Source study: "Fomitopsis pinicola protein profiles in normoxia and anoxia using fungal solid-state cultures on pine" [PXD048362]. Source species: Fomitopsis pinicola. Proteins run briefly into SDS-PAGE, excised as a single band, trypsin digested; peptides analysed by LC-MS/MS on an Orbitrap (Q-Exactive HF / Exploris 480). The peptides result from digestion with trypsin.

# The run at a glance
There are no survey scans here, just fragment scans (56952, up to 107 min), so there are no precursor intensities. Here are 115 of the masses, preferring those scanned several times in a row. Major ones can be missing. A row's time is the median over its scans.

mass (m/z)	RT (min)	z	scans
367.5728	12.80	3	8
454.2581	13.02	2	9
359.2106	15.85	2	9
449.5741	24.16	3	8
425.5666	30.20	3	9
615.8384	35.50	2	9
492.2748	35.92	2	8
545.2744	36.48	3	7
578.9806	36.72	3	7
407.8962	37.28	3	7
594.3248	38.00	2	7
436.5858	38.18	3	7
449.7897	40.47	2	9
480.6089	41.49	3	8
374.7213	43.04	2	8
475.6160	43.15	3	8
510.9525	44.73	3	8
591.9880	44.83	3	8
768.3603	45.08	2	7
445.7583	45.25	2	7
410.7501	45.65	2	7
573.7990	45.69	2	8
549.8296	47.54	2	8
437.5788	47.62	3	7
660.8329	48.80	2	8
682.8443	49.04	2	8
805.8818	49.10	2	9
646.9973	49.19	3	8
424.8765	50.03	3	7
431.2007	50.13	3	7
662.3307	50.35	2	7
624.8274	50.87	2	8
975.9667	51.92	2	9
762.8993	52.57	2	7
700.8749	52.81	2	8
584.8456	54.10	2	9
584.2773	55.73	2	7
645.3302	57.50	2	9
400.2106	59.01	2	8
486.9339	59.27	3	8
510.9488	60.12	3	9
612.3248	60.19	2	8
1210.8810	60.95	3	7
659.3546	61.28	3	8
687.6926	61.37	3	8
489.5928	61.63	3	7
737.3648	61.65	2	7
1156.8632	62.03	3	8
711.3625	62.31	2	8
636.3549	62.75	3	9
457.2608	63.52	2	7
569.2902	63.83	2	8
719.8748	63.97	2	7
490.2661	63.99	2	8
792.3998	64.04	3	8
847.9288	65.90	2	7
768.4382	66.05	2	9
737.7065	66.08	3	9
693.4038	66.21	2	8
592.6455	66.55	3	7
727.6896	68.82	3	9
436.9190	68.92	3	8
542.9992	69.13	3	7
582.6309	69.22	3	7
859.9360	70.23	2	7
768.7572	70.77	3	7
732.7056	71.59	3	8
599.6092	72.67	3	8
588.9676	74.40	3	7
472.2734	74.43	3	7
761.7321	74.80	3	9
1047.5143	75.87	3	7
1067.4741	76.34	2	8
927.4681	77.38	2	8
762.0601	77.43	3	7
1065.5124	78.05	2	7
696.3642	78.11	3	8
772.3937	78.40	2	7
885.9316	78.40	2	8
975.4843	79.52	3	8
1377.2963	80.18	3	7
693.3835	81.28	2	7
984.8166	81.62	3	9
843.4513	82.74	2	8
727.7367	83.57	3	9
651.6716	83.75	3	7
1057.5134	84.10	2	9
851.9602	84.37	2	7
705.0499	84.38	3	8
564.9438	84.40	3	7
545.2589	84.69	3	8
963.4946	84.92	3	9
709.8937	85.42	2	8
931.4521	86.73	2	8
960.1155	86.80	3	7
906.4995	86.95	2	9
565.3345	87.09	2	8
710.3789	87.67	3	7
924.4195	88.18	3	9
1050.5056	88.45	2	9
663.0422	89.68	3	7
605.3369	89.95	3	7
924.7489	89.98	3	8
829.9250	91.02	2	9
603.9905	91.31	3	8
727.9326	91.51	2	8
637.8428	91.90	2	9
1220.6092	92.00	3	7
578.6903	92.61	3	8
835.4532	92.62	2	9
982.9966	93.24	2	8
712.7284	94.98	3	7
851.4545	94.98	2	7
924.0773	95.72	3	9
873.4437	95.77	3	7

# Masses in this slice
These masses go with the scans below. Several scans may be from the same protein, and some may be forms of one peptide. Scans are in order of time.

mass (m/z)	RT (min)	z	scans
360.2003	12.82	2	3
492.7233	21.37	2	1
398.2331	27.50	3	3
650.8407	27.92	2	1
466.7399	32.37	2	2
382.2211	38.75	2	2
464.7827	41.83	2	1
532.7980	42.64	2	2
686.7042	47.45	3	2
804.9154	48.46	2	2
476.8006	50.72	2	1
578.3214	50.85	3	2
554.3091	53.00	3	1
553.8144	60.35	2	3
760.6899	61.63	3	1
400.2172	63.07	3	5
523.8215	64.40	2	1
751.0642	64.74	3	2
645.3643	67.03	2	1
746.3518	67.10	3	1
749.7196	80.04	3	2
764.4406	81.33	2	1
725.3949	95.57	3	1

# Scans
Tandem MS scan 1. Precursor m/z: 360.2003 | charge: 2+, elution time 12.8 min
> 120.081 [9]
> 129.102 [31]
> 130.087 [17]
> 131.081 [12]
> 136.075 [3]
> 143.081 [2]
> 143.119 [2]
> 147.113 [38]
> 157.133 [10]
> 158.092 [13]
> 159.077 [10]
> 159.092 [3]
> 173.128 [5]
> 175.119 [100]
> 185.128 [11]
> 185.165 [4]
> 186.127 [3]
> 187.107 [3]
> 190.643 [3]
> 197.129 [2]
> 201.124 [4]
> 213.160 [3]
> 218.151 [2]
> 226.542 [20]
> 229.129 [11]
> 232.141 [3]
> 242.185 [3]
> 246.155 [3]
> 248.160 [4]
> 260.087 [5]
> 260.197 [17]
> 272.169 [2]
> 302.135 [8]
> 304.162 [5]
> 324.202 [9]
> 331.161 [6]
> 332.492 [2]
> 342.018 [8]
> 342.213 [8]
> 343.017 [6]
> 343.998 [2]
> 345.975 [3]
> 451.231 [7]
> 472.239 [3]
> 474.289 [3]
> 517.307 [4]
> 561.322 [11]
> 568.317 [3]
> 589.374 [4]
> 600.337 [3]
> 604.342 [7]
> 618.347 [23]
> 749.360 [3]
Possible sequences:
1. TGSDVIK - 0.85
From: FMN hydroxy acid dehydrogenase domain-containing protein (FOMPIDRAFT_1023862, S8E6K3, Fomitopsis schrenkii)
Fragment ions: 129.102: y1-H2O | 130.087: y1-NH3 | 131.081: a2 | 147.113: y1 | 159.077: b2 | 242.185: y2-H2O | 260.087: internal GSD | 260.197: y2 | 302.135: internal SDV | 474.289: y4 | 561.322: y5 | 600.337: y6-H2O | 618.347: y6

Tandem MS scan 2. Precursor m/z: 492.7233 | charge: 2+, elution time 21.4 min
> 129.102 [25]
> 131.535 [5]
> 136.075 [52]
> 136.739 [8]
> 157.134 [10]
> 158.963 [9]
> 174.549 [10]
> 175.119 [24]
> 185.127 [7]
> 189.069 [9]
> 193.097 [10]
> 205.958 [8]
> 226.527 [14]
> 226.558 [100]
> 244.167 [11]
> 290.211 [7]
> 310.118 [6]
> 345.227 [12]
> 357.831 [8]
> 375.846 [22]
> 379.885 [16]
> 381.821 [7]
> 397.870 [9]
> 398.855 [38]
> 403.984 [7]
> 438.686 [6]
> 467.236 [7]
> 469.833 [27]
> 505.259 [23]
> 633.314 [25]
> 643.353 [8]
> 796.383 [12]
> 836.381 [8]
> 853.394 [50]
Possible sequences:
1. MGYQC[+57.0215]AVR - 0.99
From: Eukaryotic translation initiation factor 3 subunit I (TIF34, S8EPW0, Fomitopsis schrenkii)
Fragment ions: 136.075: immonium Y | 175.119: y1 | 189.069: b2 | 345.227: y3 | 505.259: y4 | 633.314: y5 | 796.383: y6 | 836.381: y7-NH3 | 853.394: y7

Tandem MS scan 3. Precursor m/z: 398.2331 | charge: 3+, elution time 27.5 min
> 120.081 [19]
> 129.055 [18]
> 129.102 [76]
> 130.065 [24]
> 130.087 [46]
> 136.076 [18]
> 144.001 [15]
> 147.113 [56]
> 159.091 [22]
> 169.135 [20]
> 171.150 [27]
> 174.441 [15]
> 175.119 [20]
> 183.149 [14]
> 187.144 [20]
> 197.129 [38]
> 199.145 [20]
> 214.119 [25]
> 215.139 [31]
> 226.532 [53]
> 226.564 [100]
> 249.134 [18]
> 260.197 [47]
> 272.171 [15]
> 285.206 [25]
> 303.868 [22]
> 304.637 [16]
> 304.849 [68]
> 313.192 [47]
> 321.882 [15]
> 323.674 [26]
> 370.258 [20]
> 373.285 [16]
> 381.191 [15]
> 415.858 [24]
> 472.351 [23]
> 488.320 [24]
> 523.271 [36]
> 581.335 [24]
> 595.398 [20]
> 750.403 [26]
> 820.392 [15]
Possible sequences:
1. KHWDGPVILK - 0.99
From: FMN hydroxy acid dehydrogenase domain-containing protein (FOMPIDRAFT_1023862, S8E6K3, Fomitopsis schrenkii)
Fragment ions: 129.102: y1-H2O | 130.087: y1-NH3 | 147.113: y1 | 159.091: immonium W | 187.144: y3(2+) | 249.134: b2-NH3 | 260.197: y2 | 285.206: y5(2+) | 373.285: y3 | 472.351: y4

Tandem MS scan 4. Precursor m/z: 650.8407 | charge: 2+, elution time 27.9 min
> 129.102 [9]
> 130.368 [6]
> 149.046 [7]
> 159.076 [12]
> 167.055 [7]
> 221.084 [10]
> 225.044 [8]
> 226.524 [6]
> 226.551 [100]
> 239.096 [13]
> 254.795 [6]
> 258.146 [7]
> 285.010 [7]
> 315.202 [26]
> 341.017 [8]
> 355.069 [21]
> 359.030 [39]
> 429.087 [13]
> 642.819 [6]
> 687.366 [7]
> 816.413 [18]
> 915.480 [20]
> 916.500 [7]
Possible sequences:
1. TGVQVESVDAPAK - 0.99
From: Rieske domain-containing protein (FOMPIDRAFT_1110795, S8ES04, Fomitopsis schrenkii)
Fragment ions: 129.102: y1-H2O | 159.076: b2 | 258.146: b3 | 315.202: y3 | 687.366: y7 | 816.413: y8 | 915.480: y9

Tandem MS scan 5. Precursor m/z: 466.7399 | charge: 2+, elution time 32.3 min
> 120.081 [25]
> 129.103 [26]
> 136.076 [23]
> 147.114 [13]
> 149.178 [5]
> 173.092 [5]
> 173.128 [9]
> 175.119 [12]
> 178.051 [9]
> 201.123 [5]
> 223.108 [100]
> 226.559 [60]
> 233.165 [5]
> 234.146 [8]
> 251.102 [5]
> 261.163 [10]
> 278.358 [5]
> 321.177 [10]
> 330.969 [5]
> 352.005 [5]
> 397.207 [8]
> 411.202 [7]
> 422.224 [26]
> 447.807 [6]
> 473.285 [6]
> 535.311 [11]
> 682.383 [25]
Possible sequences:
1. SYFITSSK - 0.99
From: Eukaryotic translation initiation factor 3 subunit I (TIF34, S8EPW0, Fomitopsis schrenkii)
Fragment ions: 120.081: immonium F | 129.103: y1-H2O | 136.076: immonium Y | 147.114: y1 | 223.108: a2 | 233.165: internal FI-CO | 234.146: y2 | 251.102: b2 | 261.163: internal FI | 321.177: y3 | 422.224: y4 | 535.311: y5 | 682.383: y6

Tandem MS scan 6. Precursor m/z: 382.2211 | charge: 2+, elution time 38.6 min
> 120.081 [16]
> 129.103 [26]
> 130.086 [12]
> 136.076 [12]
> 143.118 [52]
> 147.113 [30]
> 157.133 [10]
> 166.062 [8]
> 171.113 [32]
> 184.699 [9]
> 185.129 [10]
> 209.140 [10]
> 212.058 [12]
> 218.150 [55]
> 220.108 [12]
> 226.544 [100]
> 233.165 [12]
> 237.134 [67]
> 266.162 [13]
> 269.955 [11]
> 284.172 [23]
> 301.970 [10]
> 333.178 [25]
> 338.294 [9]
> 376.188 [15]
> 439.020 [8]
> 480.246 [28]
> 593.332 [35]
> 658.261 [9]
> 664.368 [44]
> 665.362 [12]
Possible sequences:
1. VALFDAK - 0.99
From: Eukaryotic translation initiation factor 3 subunit I (TIF34, S8EPW0, Fomitopsis schrenkii)
Fragment ions: 120.081: immonium F | 129.103: y1-H2O | 130.086: y1-NH3 | 143.118: a2 | 147.113: y1 | 157.133: internal AL-CO | 171.113: b2 | 185.129: internal AL | 218.150: y2 | 333.178: y3 | 376.188: internal LFD | 480.246: y4 | 593.332: y5 | 664.368: y6

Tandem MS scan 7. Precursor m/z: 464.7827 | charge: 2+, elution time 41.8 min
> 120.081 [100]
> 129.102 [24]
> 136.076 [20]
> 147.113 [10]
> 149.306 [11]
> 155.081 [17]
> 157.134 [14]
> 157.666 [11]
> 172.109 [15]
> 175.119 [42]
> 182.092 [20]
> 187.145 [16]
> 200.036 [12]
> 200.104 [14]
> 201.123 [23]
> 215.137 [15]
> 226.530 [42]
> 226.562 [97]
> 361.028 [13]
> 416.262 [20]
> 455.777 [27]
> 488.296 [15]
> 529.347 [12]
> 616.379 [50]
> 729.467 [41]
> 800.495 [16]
Possible sequences:
1. QAISLLQR - 0.99
From: UspA domain-containing protein (FOMPIDRAFT_1111673, S8EJH5, Fomitopsis schrenkii)
Fragment ions: 172.109: a2 | 175.119: y1 | 182.092: b2-H2O | 200.104: b2 | 416.262: y3 | 455.777: precursor-H2O(2+) | 529.347: y4 | 616.379: y5 | 729.467: y6 | 800.495: y7

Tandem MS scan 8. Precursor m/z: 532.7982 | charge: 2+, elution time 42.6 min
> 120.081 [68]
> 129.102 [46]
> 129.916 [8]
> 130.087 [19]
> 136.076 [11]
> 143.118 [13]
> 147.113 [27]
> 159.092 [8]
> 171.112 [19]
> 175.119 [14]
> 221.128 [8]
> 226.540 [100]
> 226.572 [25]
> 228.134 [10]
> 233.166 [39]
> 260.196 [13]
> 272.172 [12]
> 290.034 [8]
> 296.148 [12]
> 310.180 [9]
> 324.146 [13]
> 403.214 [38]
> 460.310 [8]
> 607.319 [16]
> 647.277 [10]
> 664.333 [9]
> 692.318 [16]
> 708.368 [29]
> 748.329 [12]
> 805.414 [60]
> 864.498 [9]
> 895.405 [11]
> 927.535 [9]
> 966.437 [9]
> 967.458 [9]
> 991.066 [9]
Possible sequences:
1. HWDGPVILK - 0.99
From: FMN hydroxy acid dehydrogenase domain-containing protein (FOMPIDRAFT_1023862, S8E6K3, Fomitopsis schrenkii)
Fragment ions: 129.102: y1-H2O | 130.087: y1-NH3 | 147.113: y1 | 159.092: immonium W | 260.196: y2 | 296.148: a2 | 324.146: b2 | 692.318: b6 | 927.535: y8

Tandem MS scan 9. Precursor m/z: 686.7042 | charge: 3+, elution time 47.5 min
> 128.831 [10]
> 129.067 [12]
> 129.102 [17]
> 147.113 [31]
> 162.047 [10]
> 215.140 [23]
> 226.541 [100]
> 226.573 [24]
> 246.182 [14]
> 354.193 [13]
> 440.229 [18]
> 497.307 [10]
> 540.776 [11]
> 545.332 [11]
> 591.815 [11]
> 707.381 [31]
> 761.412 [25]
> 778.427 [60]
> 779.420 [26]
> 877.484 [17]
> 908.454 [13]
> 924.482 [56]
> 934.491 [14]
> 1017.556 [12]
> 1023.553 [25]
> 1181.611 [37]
Possible sequences:
1. RGEPPLGAVGTVYTDRLEK - 0.99
From: FMN hydroxy acid dehydrogenase domain-containing protein (FOMPIDRAFT_1023862, S8E6K3, Fomitopsis schrenkii)
Fragment ions: 129.067: internal GA | 129.102: y1-H2O | 147.113: y1 | 354.193: b7(2+) | 440.229: b4 | 545.332: y4 | 707.381: b7 | 761.412: y6 | 778.427: b8 | 877.484: b9 | 924.482: y7 | 1017.556: b11-H2O | 1023.553: y8 | 1181.611: y10

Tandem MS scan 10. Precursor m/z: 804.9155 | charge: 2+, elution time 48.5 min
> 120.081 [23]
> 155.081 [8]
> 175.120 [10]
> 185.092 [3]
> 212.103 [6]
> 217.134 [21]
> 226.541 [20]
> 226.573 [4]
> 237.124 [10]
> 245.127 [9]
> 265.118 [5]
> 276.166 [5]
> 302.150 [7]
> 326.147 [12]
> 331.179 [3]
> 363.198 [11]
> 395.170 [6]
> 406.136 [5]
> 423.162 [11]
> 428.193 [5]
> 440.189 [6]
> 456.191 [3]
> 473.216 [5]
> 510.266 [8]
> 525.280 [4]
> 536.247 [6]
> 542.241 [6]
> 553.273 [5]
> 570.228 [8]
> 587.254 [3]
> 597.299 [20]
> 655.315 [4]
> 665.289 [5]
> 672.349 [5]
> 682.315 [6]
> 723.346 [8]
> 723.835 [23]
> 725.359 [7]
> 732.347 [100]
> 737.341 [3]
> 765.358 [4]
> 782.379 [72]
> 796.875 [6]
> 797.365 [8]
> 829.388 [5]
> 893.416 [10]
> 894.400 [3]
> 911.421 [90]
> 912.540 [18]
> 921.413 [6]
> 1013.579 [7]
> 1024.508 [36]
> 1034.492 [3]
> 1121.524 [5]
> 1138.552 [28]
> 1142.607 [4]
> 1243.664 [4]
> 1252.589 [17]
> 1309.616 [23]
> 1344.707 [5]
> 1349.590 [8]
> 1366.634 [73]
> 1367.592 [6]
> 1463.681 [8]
Possible sequences:
1. TYTTETPLNSAAIAR - 0.90
From: Eukaryotic translation initiation factor 3 subunit I (TIF34, S8EPW0, Fomitopsis schrenkii)
Fragment ions: 175.120: y1 | 237.124: a2 | 265.118: b2 | 912.540: y9 | 1013.579: y10 | 1142.607: y11 | 1243.664: y12 | 1344.707: y13

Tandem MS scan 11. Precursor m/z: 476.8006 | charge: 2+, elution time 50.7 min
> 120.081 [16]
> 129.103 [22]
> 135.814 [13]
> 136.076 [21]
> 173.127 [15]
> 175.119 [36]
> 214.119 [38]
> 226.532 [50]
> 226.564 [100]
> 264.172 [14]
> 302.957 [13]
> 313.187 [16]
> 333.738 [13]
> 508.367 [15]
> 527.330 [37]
Possible sequences:
1. VNVLPVVGR - 0.99
From: Zn(2)-C6 fungal-type domain-containing protein (FOMPIDRAFT_1156034, S8FW18, Fomitopsis schrenkii)
Fragment ions: 175.119: y1 | 214.119: b2 | 264.172: y5(2+) | 313.187: b3 | 527.330: y5

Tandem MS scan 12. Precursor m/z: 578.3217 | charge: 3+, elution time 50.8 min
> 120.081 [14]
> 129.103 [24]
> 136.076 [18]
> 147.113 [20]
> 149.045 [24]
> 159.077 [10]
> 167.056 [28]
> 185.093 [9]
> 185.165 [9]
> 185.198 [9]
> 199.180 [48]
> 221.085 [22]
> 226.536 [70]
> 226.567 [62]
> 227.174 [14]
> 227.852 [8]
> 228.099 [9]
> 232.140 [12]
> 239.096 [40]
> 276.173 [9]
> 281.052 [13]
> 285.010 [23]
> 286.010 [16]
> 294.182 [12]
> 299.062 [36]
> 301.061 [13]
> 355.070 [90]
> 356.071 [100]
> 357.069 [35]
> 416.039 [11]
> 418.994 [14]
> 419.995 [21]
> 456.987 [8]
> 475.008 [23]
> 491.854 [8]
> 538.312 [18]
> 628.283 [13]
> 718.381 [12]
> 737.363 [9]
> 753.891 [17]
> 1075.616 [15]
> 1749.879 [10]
Possible sequences:
1. IIASSADPSKAEAVVFK - 0.90
From: Rieske domain-containing protein (FOMPIDRAFT_1110795, S8ES04, Fomitopsis schrenkii)
Fragment ions: 120.081: immonium F | 129.103: y1-H2O | 147.113: y1 | 199.180: a2 | 227.174: b2 | 276.173: y2-H2O | 294.182: y2 | 538.312: y10(2+) | 718.381: y14(2+) | 753.891: y15(2+) | 1075.616: y10

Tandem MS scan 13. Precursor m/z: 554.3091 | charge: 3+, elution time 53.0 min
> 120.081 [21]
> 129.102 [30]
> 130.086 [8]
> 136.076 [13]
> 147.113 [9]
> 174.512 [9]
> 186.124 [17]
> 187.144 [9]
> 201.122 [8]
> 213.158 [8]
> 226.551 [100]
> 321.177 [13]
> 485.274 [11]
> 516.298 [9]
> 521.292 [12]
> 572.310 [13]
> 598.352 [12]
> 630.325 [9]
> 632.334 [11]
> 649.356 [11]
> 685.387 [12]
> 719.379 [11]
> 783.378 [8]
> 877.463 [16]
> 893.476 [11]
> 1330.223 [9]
Possible sequences:
1. AGKDILSVDIQTVSSK - 0.99
From: Rieske domain-containing protein (FOMPIDRAFT_1110795, S8ES04, Fomitopsis schrenkii)
Fragment ions: 120.081: b3-H2O(2+) | 129.102: y1-H2O | 130.086: y1-NH3 | 147.113: y1 | 321.177: y3 | 485.274: b5 | 521.292: y5 | 598.352: b6 | 632.334: y6-NH3 | 649.356: y6 | 685.387: b7 | 877.463: y8

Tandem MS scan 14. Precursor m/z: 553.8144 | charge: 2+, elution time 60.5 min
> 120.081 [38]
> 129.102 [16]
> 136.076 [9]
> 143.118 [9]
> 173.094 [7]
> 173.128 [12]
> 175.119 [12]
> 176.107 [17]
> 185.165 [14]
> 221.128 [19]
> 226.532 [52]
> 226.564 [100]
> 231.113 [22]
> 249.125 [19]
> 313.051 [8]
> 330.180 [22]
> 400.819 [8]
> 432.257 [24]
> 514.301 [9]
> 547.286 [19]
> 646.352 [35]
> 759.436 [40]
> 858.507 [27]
Possible sequences:
1. FTVLVDSGIR - 0.99
From: FMN hydroxy acid dehydrogenase domain-containing protein (FOMPIDRAFT_1023862, S8E6K3, Fomitopsis schrenkii)
Fragment ions: 120.081: immonium F | 175.119: y1 | 221.128: a2 | 231.113: b2-H2O | 249.125: b2 | 330.180: b3-H2O | 432.257: y4 | 547.286: y5 | 646.352: y6 | 759.436: y7 | 858.507: y8

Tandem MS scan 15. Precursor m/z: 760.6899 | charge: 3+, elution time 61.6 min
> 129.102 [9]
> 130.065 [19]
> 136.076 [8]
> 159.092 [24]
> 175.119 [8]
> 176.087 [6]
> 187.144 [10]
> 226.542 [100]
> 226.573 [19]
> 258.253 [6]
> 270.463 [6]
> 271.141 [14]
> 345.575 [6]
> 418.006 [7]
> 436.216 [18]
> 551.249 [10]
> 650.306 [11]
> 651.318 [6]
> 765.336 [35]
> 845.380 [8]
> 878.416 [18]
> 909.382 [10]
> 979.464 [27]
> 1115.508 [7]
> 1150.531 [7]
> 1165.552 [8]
Possible sequences:
1. LGTYDGHNGTVWTIDVDSSSR - 0.90
From: Eukaryotic translation initiation factor 3 subunit I (TIF34, S8EPW0, Fomitopsis schrenkii)
Fragment ions: 136.076: immonium Y | 159.092: immonium W | 175.119: y1 | 436.216: y4 | 551.249: y5 | 650.306: y6 | 765.336: y7 | 878.416: y8 | 979.464: y9 | 1115.508: b11 | 1165.552: y10

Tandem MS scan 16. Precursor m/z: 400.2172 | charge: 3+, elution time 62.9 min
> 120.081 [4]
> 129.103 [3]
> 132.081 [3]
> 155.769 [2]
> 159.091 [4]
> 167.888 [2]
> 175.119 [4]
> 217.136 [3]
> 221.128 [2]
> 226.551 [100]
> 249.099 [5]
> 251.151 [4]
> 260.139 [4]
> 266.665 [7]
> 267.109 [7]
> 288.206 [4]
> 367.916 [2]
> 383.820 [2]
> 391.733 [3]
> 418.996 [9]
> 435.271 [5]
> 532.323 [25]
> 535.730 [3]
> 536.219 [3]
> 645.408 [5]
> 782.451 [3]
Possible sequences:
1. TWEHLPFIR - 0.99
From: FMN hydroxy acid dehydrogenase domain-containing protein (FOMPIDRAFT_1023862, S8E6K3, Fomitopsis schrenkii)
Fragment ions: 120.081: immonium F | 159.091: immonium W | 175.119: y1 | 260.139: a2 | 266.665: y4(2+) | 288.206: y2 | 391.733: y6(2+) | 435.271: y3 | 532.323: y4 | 645.408: y5

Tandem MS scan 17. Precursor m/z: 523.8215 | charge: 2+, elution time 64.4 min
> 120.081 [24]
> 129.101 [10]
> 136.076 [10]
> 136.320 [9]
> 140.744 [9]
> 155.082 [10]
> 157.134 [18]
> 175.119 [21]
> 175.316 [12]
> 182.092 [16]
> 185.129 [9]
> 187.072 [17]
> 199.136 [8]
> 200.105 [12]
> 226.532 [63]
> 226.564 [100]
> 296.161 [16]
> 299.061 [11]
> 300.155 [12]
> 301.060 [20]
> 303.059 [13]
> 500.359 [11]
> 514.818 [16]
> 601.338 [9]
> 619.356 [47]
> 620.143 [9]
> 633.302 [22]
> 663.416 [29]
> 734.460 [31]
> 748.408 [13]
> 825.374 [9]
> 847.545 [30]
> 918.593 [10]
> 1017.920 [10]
Possible sequences:
1. QALAYILVR - 0.99
From: UspA domain-containing protein (FOMPIDRAFT_1111673, S8EJH5, Fomitopsis schrenkii)
Fragment ions: 136.076: immonium Y | 175.119: y1 | 182.092: b2-H2O | 200.105: b2 | 296.161: b3-NH3 | 500.359: y4 | 514.818: precursor-H2O(2+) | 663.416: y5 | 734.460: y6 | 847.545: y7 | 918.593: y8

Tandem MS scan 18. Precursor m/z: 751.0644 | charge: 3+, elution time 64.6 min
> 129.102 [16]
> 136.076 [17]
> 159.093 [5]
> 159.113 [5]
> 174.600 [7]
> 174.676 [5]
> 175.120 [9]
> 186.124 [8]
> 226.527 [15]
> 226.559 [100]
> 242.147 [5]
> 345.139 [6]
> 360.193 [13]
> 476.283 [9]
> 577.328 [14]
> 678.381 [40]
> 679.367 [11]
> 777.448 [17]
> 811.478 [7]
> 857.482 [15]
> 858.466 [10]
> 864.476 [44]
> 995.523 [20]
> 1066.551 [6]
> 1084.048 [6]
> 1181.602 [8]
Possible sequences:
1. GKPYVLLGGGQDAMSVTTTSLR - 0.90
From: Eukaryotic translation initiation factor 3 subunit I (TIF34, S8EPW0, Fomitopsis schrenkii)
Fragment ions: 136.076: immonium Y | 175.120: y1 | 186.124: b2 | 360.193: internal PYV | 476.283: y4 | 577.328: y5 | 678.381: y6 | 777.448: y7 | 811.478: b8-NH3 | 864.476: y8 | 995.523: y9 | 1066.551: y10 | 1181.602: y11

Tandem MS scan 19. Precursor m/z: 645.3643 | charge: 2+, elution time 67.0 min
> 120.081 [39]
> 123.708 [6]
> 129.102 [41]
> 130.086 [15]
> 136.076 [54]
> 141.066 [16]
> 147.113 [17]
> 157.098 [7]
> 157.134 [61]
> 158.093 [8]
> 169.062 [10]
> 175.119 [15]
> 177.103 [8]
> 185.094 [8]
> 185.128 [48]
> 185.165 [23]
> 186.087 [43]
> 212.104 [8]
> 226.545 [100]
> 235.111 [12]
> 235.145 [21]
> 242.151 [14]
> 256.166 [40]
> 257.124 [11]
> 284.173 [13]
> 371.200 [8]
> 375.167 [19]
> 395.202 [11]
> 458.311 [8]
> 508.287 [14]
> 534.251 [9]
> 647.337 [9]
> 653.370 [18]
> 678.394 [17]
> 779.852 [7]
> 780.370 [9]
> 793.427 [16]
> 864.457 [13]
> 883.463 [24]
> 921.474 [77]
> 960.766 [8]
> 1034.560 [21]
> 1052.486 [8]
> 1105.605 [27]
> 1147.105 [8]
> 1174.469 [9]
Possible sequences:
1. AIALGADAVLYGR - 0.99
From: FMN hydroxy acid dehydrogenase domain-containing protein (FOMPIDRAFT_1023862, S8E6K3, Fomitopsis schrenkii)
Fragment ions: 136.076: immonium Y | 157.134: a2 | 158.093: y1-NH3 | 175.119: y1 | 185.128: b2 | 242.151: internal ALG | 256.166: b3 | 395.202: y3 | 508.287: y4 | 678.394: y6 | 793.427: y7 | 864.457: y8 | 921.474: y9 | 1034.560: y10 | 1105.605: y11

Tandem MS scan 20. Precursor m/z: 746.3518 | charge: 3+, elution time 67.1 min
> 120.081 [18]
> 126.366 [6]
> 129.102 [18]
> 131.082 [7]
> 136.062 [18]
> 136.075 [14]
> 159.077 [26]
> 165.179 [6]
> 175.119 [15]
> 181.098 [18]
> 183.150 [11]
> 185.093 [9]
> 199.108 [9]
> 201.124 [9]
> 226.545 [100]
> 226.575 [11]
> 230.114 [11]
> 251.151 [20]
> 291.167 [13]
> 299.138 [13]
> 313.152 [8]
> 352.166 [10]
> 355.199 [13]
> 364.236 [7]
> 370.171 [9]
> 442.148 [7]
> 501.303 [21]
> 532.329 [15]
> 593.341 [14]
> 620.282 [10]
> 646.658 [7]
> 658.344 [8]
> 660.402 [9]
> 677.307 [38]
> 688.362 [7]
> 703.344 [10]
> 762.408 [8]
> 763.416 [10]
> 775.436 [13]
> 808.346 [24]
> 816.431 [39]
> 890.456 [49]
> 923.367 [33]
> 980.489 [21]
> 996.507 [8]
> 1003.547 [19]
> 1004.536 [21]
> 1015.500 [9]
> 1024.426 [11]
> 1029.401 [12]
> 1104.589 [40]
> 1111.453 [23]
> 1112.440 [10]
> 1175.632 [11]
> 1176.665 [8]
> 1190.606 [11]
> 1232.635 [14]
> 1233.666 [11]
Possible sequences:
1. EGDGTDQSKEPLSMFNPIGSK - 0.90
From: Eukaryotic translation initiation factor 3 subunit I (TIF34, S8EPW0, Fomitopsis schrenkii)
Fragment ions: 120.081: immonium F | 129.102: y1-H2O | 159.077: a2 | 251.151: y5(2+) | 291.167: y3 | 442.148: b5-H2O | 501.303: y5 | 620.282: b12-H2O(2+) | 762.408: y7 | 980.489: y9 | 1029.401: b10-H2O | 1190.606: y11

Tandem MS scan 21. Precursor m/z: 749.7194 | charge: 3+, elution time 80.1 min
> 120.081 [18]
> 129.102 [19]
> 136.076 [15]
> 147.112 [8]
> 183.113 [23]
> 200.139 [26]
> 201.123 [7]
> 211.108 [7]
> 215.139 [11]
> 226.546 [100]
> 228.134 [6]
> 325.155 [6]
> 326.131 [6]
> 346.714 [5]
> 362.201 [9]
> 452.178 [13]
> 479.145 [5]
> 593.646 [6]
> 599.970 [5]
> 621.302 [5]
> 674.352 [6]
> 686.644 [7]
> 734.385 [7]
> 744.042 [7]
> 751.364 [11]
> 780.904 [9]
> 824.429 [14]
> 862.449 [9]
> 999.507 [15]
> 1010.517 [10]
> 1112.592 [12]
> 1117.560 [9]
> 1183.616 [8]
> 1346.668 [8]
Possible sequences:
1. QVDGSLSTLYALHQIMQSQK - 0.99
From: FMN hydroxy acid dehydrogenase domain-containing protein (FOMPIDRAFT_1023862, S8E6K3, Fomitopsis schrenkii)
Fragment ions: 129.102: y1-H2O | 136.076: immonium Y | 147.112: y1 | 183.113: internal SL-H2O | 200.139: a2 | 201.123: internal SL | 211.108: b2-NH3 | 215.139: internal TL | 228.134: b2 | 325.155: b3-H2O | 326.131: b3-NH3 | 362.201: y3 | 621.302: y5 | 734.385: y6 | 744.042: precursor-NH3(3+) | 780.904: y13(2+) | 824.429: y14(2+) | 862.449: y7 | 999.507: y8 | 1010.517: y18(2+) | 1112.592: y9 | 1117.560: b11-H2O | 1183.616: y10 | 1346.668: y11

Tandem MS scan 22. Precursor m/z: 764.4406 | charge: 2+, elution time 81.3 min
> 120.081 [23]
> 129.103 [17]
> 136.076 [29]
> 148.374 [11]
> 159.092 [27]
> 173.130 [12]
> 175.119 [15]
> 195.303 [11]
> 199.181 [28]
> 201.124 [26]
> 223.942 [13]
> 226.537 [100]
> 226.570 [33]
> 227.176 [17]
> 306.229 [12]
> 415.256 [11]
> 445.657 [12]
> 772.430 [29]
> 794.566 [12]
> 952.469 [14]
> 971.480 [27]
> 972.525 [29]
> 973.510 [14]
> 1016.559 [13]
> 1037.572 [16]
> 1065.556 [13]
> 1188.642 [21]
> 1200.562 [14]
Possible sequences:
1. LLLDTSILSPNVSR - 0.90
From: Zn(2)-C6 fungal-type domain-containing protein (FOMPIDRAFT_1156034, S8FW18, Fomitopsis schrenkii)
Fragment ions: 175.119: y1 | 199.181: a2 | 227.176: b2 | 772.430: y7 | 1188.642: y11

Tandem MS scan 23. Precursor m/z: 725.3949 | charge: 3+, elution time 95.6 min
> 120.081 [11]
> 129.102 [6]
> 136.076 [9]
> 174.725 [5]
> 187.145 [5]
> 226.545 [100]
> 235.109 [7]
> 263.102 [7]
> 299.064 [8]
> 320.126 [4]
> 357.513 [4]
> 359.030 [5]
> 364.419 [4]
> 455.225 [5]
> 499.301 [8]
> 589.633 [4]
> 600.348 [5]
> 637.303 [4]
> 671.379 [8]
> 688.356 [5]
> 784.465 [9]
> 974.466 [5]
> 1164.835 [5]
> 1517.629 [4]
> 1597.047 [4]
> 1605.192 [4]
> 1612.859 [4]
Possible sequences:
1. LTDGTTVPYETLVLATGGLPR - 0.90
From: Rieske domain-containing protein (FOMPIDRAFT_1110795, S8ES04, Fomitopsis schrenkii)
Fragment ions: 136.076: immonium Y | 187.145: a2 | 499.301: y5 | 600.348: y6 | 671.379: y7 | 688.356: b7 | 784.465: y8

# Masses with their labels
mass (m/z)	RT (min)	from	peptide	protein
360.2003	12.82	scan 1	TGSDVIK	FMN hydroxy acid dehydrogenase domain-containing protein (S8E6K3)
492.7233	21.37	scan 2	MGYQC[+57.0215]AVR	TIF34
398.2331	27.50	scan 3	KHWDGPVILK	FMN hydroxy acid dehydrogenase domain-containing protein (S8E6K3)
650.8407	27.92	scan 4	TGVQVESVDAPAK	Rieske domain-containing protein (S8ES04)
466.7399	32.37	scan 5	SYFITSSK	TIF34
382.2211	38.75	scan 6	VALFDAK	TIF34
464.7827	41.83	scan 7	QAISLLQR	UspA domain-containing protein (S8EJH5)
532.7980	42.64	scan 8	HWDGPVILK	FMN hydroxy acid dehydrogenase domain-containing protein (S8E6K3)
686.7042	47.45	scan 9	RGEPPLGAVGTVYTDRLEK	FMN hydroxy acid dehydrogenase domain-containing protein (S8E6K3)
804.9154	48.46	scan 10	TYTTETPLNSAAIAR	TIF34
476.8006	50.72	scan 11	VNVLPVVGR	Zn(2)-C6 fungal-type domain-containing protein (S8FW18)
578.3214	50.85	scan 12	IIASSADPSKAEAVVFK	Rieske domain-containing protein (S8ES04)
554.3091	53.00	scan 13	AGKDILSVDIQTVSSK	Rieske domain-containing protein (S8ES04)
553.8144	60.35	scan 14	FTVLVDSGIR	FMN hydroxy acid dehydrogenase domain-containing protein (S8E6K3)
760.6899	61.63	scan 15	LGTYDGHNGTVWTIDVDSSSR	TIF34
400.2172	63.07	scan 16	TWEHLPFIR	FMN hydroxy acid dehydrogenase domain-containing protein (S8E6K3)
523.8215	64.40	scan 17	QALAYILVR	UspA domain-containing protein (S8EJH5)
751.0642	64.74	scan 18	GKPYVLLGGGQDAMSVTTTSLR	TIF34
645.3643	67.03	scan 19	AIALGADAVLYGR	FMN hydroxy acid dehydrogenase domain-containing protein (S8E6K3)
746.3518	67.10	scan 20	EGDGTDQSKEPLSMFNPIGSK	TIF34
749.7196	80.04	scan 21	QVDGSLSTLYALHQIMQSQK	FMN hydroxy acid dehydrogenase domain-containing protein (S8E6K3)
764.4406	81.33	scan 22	LLLDTSILSPNVSR	Zn(2)-C6 fungal-type domain-containing protein (S8FW18)
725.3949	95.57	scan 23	LTDGTTVPYETLVLATGGLPR	Rieske domain-containing protein (S8ES04)

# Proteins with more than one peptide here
- Scans 1, 3, 8, 9, 14, 16, 19 and 21: 8 peptides of FMN hydroxy acid dehydrogenase domain-containing protein (FOMPIDRAFT_1023862, S8E6K3, Fomitopsis schrenkii). These scans cover residues 26-44, 283-301, 329-348 and 358-387 of its 438 residues.
- Scans 2, 5, 6, 10, 15, 18 and 20: 7 peptides of Eukaryotic translation initiation factor 3 subunit I (TIF34, S8EPW0, Fomitopsis schrenkii). These scans cover residues 53-73, 124-131, 138-158, 180-186, 212-219 and 236-272 of its 342 residues.
- Scans 4, 12, 13 and 23: 4 peptides of Rieske domain-containing protein (FOMPIDRAFT_1110795, S8ES04, Fomitopsis schrenkii). These scans cover residues 202-214, 218-238, 338-354 and 536-551 of its 556 residues.
- Scans 7 and 17: 2 peptides of UspA domain-containing protein (FOMPIDRAFT_1111673, S8EJH5, Fomitopsis schrenkii). These scans cover residues 421-437 of its 589 residues.
- Scans 11 and 22: 2 peptides of Zn(2)-C6 fungal-type domain-containing protein (FOMPIDRAFT_1156034, S8FW18, Fomitopsis schrenkii). These scans cover residues 66-79 and 240-248 of its 848 residues.